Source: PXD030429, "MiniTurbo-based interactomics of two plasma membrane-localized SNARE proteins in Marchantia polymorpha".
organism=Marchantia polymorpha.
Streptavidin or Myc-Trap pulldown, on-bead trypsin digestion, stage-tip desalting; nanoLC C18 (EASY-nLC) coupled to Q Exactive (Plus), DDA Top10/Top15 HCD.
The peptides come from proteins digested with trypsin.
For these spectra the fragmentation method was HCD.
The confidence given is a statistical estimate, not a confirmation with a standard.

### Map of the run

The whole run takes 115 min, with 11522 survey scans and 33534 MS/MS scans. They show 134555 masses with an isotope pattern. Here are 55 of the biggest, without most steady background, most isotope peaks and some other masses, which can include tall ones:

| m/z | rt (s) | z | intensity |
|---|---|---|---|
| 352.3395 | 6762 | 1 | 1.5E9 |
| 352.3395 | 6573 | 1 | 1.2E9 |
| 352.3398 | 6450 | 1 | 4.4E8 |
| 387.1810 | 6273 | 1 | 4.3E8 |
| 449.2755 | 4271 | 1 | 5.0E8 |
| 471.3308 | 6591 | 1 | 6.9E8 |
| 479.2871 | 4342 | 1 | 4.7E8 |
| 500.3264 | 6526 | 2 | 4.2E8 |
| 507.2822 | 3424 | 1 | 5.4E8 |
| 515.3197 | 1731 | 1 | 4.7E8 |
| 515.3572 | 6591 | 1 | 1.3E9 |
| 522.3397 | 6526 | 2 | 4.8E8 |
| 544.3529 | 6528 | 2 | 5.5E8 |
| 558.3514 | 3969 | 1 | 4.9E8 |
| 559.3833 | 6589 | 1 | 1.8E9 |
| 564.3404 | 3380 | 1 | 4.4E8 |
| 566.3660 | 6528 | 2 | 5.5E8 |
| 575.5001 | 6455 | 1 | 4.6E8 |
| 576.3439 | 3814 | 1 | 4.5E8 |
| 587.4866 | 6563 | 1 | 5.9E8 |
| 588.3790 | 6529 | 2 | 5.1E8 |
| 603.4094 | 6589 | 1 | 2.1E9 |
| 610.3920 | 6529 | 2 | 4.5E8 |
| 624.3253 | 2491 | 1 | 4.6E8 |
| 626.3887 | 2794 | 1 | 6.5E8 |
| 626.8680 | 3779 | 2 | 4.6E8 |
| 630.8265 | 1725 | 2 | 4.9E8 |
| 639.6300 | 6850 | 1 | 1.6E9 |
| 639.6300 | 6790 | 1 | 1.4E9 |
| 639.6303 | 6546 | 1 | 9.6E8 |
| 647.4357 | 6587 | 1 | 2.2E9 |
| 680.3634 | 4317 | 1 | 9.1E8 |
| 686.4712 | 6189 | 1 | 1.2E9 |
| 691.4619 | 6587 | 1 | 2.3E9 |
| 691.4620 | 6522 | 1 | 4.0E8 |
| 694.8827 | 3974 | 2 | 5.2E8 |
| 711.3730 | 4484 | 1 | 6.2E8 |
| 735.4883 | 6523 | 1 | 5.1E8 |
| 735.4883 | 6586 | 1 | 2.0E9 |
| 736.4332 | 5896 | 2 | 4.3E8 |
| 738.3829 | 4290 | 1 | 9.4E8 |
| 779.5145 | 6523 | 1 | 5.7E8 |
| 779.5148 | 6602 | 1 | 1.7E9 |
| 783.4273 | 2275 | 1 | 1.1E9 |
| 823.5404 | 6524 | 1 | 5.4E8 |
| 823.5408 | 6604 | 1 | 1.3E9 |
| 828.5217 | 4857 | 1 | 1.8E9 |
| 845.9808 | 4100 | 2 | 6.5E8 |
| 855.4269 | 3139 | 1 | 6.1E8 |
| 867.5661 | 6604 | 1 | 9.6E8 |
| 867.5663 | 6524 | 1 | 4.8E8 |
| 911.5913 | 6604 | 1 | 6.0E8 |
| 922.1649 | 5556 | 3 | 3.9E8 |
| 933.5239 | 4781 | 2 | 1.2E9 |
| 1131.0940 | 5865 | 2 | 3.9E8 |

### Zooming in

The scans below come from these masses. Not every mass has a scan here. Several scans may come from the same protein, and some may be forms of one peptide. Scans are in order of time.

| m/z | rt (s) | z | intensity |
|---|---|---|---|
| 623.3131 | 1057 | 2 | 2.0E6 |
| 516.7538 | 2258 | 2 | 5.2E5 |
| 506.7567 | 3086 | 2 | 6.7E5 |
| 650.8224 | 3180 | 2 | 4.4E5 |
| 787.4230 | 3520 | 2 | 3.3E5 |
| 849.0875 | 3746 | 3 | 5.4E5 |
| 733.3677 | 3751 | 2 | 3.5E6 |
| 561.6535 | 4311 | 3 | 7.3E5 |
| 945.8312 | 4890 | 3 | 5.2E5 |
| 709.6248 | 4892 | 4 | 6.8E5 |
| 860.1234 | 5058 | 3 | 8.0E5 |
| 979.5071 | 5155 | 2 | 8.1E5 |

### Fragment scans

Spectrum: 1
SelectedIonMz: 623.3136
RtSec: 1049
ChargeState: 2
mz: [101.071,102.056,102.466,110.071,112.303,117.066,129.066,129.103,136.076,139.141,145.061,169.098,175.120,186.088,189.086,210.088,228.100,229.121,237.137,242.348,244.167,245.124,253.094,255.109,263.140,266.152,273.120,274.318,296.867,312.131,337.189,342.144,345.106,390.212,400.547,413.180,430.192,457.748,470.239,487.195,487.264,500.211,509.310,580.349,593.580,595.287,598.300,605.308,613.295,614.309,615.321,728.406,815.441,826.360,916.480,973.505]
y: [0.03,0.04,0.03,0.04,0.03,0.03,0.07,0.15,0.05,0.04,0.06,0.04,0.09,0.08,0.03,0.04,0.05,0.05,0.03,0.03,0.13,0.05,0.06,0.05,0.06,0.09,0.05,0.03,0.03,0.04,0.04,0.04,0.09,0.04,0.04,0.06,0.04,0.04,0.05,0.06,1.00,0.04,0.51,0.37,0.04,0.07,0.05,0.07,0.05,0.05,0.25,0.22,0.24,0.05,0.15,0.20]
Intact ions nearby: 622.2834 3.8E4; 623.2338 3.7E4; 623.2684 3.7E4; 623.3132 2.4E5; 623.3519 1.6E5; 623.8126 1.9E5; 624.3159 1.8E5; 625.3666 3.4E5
Annotation:
ion	m/z
y1 +R	175.12
y3 +SQ	390.21
y4 +P	487.26
y5 +Q	615.32
y6 +L	728.41
y7 +S	815.44
y8 +T	916.48
y9 +G	973.51
b2 +AG	129.07
b3 +G	186.09
b4 +S	273.12
y4-NH3	470.24
y5-NH3	598.30
b4-H2O	255.11
b5-H2O	312.13
b6-H2O	413.18
b7-H2O	500.21
b8-H2O	613.30
a2	101.07
a4	245.12
parent-H2O++	614.31
int GS-CO	117.07
int GS	145.06
int TS	189.09
Proposed peptide: AGGSGTSLQPSQR - 99%

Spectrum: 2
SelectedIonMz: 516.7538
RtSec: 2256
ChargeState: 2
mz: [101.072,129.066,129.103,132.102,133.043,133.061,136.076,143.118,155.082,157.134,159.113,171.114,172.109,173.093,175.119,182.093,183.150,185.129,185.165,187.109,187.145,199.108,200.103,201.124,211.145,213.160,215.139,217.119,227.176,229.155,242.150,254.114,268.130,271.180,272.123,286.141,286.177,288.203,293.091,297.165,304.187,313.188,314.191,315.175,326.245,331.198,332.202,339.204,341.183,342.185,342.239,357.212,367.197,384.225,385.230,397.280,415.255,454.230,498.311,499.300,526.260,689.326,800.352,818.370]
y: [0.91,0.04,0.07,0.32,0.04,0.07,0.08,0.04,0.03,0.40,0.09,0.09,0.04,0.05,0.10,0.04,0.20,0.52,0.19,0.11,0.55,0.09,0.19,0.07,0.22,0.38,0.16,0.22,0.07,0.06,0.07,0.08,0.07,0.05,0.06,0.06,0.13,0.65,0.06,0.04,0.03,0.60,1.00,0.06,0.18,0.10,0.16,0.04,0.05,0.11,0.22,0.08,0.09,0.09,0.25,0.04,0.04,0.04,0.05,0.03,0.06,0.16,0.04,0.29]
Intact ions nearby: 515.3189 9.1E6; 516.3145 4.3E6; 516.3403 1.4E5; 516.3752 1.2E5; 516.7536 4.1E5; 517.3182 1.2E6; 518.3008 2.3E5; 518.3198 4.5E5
Annotation:
ion	m/z
y1 +R	175.12
y4 +TYS	526.26
y5 +Y	689.33
y6 +E	818.37
b2 +TL	215.14
y6-H2O	800.35
a2	187.15
Imm-Y	136.08
Proposed peptide: TLEYTYSR - 90%

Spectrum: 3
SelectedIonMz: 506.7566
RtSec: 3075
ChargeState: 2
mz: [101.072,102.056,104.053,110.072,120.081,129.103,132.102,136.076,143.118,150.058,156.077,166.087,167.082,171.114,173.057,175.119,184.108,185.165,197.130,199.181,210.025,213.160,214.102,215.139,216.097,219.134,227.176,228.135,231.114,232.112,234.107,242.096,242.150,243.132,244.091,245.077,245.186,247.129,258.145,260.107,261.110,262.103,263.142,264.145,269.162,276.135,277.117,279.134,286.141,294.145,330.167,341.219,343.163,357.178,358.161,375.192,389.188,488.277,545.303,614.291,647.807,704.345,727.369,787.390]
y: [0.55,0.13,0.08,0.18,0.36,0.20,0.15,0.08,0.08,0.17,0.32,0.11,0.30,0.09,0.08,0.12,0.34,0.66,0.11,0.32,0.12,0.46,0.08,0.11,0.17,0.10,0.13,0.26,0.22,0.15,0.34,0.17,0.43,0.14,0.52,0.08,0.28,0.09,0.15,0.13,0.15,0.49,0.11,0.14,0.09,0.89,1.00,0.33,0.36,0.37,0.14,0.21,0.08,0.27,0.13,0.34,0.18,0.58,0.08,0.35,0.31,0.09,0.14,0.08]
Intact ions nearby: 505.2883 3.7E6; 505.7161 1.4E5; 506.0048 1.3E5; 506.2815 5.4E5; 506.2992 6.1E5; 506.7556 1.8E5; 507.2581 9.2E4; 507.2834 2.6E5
Annotation:
ion	m/z
y1 +H	156.08
y2 +L	269.16
y6++	279.13
y7 +G	614.29
y8 +L	727.37
b2 +DG	173.06
b3 +L	286.14
a3	258.15
Imm-H	110.07
Proposed peptide: DGLLGSGGSLH - 85%

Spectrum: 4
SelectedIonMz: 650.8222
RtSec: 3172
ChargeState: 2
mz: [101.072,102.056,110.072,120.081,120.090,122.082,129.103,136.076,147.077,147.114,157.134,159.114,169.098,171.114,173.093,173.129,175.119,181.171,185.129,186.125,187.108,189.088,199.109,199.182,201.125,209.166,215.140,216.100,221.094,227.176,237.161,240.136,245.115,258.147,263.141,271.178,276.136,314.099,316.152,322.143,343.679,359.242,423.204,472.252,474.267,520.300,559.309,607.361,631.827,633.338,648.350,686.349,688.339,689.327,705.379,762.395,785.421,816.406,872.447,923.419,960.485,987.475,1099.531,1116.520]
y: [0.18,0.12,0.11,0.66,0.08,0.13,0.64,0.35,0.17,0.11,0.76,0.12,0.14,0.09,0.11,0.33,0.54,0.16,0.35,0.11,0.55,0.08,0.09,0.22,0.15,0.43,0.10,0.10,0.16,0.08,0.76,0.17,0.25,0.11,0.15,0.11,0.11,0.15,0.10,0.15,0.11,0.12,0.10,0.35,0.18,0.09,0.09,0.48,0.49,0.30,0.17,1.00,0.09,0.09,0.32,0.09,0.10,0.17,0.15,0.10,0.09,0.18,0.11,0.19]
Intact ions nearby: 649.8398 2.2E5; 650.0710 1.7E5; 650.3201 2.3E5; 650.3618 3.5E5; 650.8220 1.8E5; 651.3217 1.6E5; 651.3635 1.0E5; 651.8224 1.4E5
Annotation:
ion	m/z
y1 +R	175.12
y3 +AI	359.24
y4 +D	474.27
y6 +PD	686.35
y6++	343.68
y7 +V	785.42
y8 +S	872.45
y9 +D	987.48
y10 +E	1116.52
b2 +AI	185.13
y2-NH3	271.18
a2	157.13
Imm-E	102.06
Proposed peptide: AIEDSVPDDAIR - 99%

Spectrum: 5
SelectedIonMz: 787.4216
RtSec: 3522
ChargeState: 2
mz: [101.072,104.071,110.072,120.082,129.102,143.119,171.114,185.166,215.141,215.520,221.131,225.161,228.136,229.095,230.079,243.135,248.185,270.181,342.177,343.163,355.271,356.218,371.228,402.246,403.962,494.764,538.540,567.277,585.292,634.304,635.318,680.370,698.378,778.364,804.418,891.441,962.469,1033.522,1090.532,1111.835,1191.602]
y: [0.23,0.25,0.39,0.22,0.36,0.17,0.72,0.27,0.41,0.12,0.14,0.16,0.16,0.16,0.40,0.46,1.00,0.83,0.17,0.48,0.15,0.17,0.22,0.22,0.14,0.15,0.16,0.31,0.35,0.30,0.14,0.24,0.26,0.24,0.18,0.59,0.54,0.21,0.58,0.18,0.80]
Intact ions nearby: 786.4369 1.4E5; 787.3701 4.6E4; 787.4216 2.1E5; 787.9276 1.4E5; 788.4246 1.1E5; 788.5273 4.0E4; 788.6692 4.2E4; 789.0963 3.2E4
Annotation:
ion	m/z
y6	634.30
y8 +GI	804.42
y9 +S	891.44
y10 +A	962.47
y11 +A	1033.52
y12 +G	1090.53
y13 +T	1191.60
b2 +VA	171.11
b3 +V	270.18
y1-H2O	129.10
a2	143.12
int GIG	228.14
int VITG	371.23
Proposed peptide: VAVITGAASGIGEETAK - 90%

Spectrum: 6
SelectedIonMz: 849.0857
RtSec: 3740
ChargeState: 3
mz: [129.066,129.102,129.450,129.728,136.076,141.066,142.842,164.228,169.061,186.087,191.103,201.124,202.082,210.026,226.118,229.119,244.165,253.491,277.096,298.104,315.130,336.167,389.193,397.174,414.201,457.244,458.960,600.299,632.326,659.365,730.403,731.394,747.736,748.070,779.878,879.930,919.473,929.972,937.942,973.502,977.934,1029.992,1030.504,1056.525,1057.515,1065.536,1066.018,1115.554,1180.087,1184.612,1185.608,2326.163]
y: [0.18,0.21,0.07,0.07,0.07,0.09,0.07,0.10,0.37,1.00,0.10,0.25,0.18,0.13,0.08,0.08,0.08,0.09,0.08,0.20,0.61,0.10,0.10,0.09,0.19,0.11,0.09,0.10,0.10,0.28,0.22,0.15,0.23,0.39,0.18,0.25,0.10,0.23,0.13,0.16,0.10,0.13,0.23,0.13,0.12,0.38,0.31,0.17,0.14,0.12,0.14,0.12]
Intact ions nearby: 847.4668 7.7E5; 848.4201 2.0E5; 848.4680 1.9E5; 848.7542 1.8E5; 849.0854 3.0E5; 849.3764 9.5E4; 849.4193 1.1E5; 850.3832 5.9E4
Annotation:
ion	m/z
y5	659.37
y6 +A	730.40
y10	1184.61
y14++	779.88
y16++ +TV	879.93
y19++ +N(+0.98)SV	1030.50
y20++ +A	1066.02
y21++ +V	1115.55
y22++ +E	1180.09
b2 +GQ	186.09
b3 +E	315.13
b4 +V	414.20
y1-H2O	129.10
y20-NH3++	1057.52
b2-NH3	169.06
b3-NH3	298.10
b4-NH3	397.17
int VT	201.12
int EV	229.12
y10 isotope	1185.61
Proposed peptide: GQEVAN(+0.98)SVTVTEGSPDLEAPVC(+57.02)RK picked at isotope +1 - 85%

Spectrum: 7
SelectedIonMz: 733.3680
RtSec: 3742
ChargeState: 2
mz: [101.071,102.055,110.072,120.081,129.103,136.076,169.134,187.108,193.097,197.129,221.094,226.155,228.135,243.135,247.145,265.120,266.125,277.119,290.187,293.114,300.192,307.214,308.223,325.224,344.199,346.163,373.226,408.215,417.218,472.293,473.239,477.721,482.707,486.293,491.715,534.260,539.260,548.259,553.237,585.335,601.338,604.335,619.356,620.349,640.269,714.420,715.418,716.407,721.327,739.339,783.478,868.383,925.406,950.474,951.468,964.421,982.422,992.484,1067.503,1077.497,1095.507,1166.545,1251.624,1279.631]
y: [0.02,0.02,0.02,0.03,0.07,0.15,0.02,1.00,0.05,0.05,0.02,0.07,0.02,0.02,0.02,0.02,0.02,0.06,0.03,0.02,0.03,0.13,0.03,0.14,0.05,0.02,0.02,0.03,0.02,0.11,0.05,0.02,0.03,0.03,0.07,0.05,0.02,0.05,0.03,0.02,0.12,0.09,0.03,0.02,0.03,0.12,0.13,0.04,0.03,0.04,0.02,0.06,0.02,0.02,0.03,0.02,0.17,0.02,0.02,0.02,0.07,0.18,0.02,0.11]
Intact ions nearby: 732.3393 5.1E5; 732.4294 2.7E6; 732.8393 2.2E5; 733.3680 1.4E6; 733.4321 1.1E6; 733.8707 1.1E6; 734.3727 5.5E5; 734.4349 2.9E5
Annotation:
ion	m/z
y2 +PA	187.11
y3 +I	300.19
b3 +GAH	266.13
b6 +TAD	553.24
b7 +S	640.27
b8 +V	739.34
b9 +E	868.38
b10 +G	925.41
b11 +G	982.42
b11++	491.72
b12 +I	1095.51
b12++	548.26
b13 +A	1166.55
b14 +I	1279.63
b8-H2O	721.33
b11-H2O	964.42
b11-H2O++	482.71
b12-H2O	1077.50
a2	101.07
int GGI	228.14
Imm-E	102.06
Imm-H	110.07
Proposed peptide: GAHTADSVEGGIAIPA - 99%

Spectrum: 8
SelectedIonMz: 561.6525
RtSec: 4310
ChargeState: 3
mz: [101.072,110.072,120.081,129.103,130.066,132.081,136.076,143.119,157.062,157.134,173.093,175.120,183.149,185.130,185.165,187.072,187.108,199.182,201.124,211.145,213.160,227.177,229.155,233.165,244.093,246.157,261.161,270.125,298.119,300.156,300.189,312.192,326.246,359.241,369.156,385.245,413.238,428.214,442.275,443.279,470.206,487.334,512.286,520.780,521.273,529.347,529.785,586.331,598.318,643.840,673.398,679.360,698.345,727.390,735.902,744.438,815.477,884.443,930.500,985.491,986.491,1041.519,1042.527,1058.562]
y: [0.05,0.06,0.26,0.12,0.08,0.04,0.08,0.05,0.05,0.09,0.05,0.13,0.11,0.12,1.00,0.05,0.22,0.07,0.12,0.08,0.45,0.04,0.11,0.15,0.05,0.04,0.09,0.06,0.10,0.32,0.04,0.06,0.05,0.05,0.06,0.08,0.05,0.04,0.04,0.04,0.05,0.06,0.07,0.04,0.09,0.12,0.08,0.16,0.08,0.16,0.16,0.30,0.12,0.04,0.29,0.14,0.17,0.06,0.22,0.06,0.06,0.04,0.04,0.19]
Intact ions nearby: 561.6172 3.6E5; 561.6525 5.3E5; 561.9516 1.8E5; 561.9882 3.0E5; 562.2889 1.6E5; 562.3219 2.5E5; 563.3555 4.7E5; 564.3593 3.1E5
Annotation:
ion	m/z
y1 +R	175.12
y2 +A	246.16
y3 +L	359.24
y4 +K	487.33
y6 +GE	673.40
y7 +A	744.44
y8 +A	815.48
y9 +D	930.50
y10 +Q	1058.56
y10++	529.79
y11++ +I	586.33
y12++ +D	643.84
y13++ +A	679.36
y14++ +I	735.90
b2 +VI	213.16
b3 +I	326.25
y10-H2O++	520.78
y10-NH3++	521.27
y14-NH3++	727.39
a2	185.17
int IA-CO	157.13
int IA	185.13
int AD	187.07
int II-CO	199.18
int II	227.18
int QD	244.09
int IAD	300.16
int IIAD	413.24
int ADIQ	428.21
Imm-Q	101.07
Proposed peptide: VIIADIQDAAGEKLAR - 99%

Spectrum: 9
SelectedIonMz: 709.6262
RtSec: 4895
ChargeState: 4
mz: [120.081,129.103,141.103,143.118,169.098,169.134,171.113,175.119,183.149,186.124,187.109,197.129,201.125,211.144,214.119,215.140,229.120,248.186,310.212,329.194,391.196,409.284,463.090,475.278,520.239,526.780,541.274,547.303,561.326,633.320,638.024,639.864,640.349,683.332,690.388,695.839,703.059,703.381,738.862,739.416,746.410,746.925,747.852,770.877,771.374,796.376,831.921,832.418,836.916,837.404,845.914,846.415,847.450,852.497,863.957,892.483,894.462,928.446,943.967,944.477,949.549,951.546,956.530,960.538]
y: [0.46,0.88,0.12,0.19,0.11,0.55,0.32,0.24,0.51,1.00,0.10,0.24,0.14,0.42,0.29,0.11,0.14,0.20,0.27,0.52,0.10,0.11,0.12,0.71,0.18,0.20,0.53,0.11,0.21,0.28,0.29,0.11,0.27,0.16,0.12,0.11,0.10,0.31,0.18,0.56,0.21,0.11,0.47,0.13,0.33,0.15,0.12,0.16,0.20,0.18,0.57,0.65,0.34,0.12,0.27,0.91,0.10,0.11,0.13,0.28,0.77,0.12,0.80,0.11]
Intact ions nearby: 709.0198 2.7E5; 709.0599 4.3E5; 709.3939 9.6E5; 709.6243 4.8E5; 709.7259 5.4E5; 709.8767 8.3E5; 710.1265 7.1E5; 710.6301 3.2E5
Annotation:
ion	m/z
y1 +R	175.12
y3 +GP	329.19
y5 +PD	541.27
y6 +V	640.35
y7 +V	739.42
y8 +I	852.50
y9 +P	949.55
y9++	475.28
b12++	683.33
b13++ +E	747.85
b14++ +P	796.38
b15++ +V	845.91
b17++ +PV	943.97
b15-H2O++	836.92
b15-NH3++	837.40
int VPI	310.21
int VPIV	409.28
b15++ isotope	846.42
Proposed peptide: EKGRPVPNWEGDEPVPVPIVVPDGPR - 90%

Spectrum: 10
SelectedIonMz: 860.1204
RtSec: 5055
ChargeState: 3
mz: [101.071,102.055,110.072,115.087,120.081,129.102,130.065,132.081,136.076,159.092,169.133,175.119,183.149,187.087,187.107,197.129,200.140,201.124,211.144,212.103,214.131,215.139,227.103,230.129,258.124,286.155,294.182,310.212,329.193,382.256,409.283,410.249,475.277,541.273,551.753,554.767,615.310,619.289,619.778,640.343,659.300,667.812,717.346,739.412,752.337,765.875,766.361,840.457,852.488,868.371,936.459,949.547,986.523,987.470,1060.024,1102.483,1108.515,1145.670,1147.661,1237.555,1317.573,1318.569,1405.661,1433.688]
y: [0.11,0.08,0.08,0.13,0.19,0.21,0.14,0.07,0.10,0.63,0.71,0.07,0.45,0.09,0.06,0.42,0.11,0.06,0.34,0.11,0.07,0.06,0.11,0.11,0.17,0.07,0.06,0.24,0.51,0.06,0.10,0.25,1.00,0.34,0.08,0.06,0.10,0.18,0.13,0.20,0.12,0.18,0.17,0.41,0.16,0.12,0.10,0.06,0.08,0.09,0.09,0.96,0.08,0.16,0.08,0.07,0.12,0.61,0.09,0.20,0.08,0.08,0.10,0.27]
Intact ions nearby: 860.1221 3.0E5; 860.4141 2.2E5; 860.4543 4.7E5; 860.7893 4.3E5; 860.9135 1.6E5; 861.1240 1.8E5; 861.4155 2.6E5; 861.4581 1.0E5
Compared with scan 9, the neutral mass is about 257.14 Da lighter. The peaks in common include that scan's y1, y3, y5, y6, y7, y8, y9 and y9++. Shifted by that mass, divided by the ion's charge: scan 9's b12++ to 554.77 (b10++ here), b13++ to 619.29 (b11++ here), b14++ to 667.81 (b12++ here), b15++ to 717.35 (b13++ here).
Annotation:
ion	m/z
y1 +R	175.12
y3 +GP	329.19
y5 +PD	541.27
y6 +V	640.34
y7 +V	739.41
y8 +I	852.49
y9 +P	949.55
y9++	475.28
y11 +PV	1145.67
b2 +GR	214.13
b4 +PV	410.25
b8	936.46
b10 +GD	1108.52
b10++	554.77
b11 +E	1237.56
b11++	619.29
b12++ +P	667.81
b13 +V	1433.69
b13++	717.35
b14++ +P	765.88
b12-NH3	1317.57
b12-NH3++	659.30
a4	382.26
int PV-CO	169.13
int PI-CO	183.15
int PV	197.13
int PI	211.14
int PN	212.10
int EP	227.10
int PVP	294.18
int VPI	310.21
int VPIV	409.28
Imm-E	102.06
Imm-W	159.09
b12-NH3 isotope	1318.57
Proposed peptide: GRPVPNWEGDEPVPVPIVVPDGPR - 99%

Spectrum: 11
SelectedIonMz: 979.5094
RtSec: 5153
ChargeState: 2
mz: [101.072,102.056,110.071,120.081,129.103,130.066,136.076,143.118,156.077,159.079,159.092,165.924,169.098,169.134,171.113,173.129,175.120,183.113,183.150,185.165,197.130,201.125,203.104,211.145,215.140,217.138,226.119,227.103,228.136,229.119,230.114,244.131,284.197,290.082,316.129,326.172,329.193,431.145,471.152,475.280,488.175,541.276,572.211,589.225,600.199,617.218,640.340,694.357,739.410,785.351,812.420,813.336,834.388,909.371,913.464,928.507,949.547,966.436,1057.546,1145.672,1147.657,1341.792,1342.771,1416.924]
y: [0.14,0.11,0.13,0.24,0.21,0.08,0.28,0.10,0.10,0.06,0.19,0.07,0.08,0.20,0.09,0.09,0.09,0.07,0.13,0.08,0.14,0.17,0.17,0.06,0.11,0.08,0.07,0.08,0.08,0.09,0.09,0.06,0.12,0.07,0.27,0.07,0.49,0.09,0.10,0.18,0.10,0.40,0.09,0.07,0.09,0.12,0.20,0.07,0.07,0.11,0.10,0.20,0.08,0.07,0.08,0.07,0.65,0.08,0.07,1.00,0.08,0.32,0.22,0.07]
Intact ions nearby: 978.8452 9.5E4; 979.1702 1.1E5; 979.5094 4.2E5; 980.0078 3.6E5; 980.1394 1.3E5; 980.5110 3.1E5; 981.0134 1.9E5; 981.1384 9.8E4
Relative to scan 10, the neutral mass is about 620.34 Da lighter. Shared peaks include that scan's y1, y3, y5, y6, y7, y9, y9++ and y11. Moved by the same mass: that scan's b8 to 316.13 (b2 here), b10 to 488.18 (b4 here), b11 to 617.22 (b5 here), b13 to 813.34 (b7 here).
Annotation:
ion	m/z
y1 +R	175.12
y3 +GP	329.19
y5 +PD	541.28
y6 +V	640.34
y7 +V	739.41
y9 +PI	949.55
y9++	475.28
y11 +PV	1145.67
y13 +PV	1341.79
b2 +WE	316.13
b4 +GD	488.18
b5 +E	617.22
b7 +PV	813.34
a5	589.23
a7	785.35
int PV-CO	169.13
int PI-CO	183.15
int PV	197.13
int PI	211.15
int EP	227.10
int EPV	326.17
Imm-E	102.06
Imm-W	159.09
Proposed peptide: WEGDEPVPVPIVVPDGPR - 99%

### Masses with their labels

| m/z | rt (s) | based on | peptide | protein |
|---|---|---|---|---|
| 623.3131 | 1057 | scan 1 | AGGSGTSLQPSQR | Uncharacterized protein (A0A2R6XJ02) |
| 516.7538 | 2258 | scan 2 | TLEYTYSR | Uncharacterized protein (A0A2R6XJ02) |
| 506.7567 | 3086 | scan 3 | DGLLGSGGSLH | Uncharacterized protein (A0A2R6XJ02) |
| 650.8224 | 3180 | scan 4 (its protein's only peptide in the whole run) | AIEDSVPDDAIR | Gamma-soluble NSF attachment protein (A0A176W0X5) (rests on one peptide) |
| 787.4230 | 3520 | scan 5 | VAVITGAASGIGEETAK | Uncharacterized protein (A0AAF6B4F5) |
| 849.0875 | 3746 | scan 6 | GQEVAN(+0.98)SVTVTEGSPDLEAPVC(+57.02)RK picked at isotope +1 | Uncharacterized protein (A0A2R6XJ02) |
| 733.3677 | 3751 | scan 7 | GAHTADSVEGGIAIPA | Uncharacterized protein (A0A2R6XJ02) |
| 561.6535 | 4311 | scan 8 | VIIADIQDAAGEKLAR | Uncharacterized protein (A0AAF6B4F5) |
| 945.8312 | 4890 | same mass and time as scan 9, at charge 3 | EKGRPVPNWEGDEPVPVPIVVPDGPR | Uncharacterized protein (A0A2R6XJ02) |
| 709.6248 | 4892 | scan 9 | EKGRPVPNWEGDEPVPVPIVVPDGPR | Uncharacterized protein (A0A2R6XJ02) |
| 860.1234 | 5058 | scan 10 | GRPVPNWEGDEPVPVPIVVPDGPR | Uncharacterized protein (A0A2R6XJ02) |
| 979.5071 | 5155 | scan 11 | WEGDEPVPVPIVVPDGPR | Uncharacterized protein (A0A2R6XJ02) |

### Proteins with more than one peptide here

- Scans 1, 2, 3, 6, 7, 9, 10 and 11: 8 peptides of Uncharacterized protein (MARPO_0012s0024, A0A2R6XJ02). These scans cover residues 2-33, 59-74, 107-119, 181-206 and 226-236 of its 1561 residues.
- Scans 5 and 8: 2 peptides of Uncharacterized protein (Mp_3g24690, A0AAF6B4F5). These scans cover residues 18-34 and 43-58 of its 273 residues.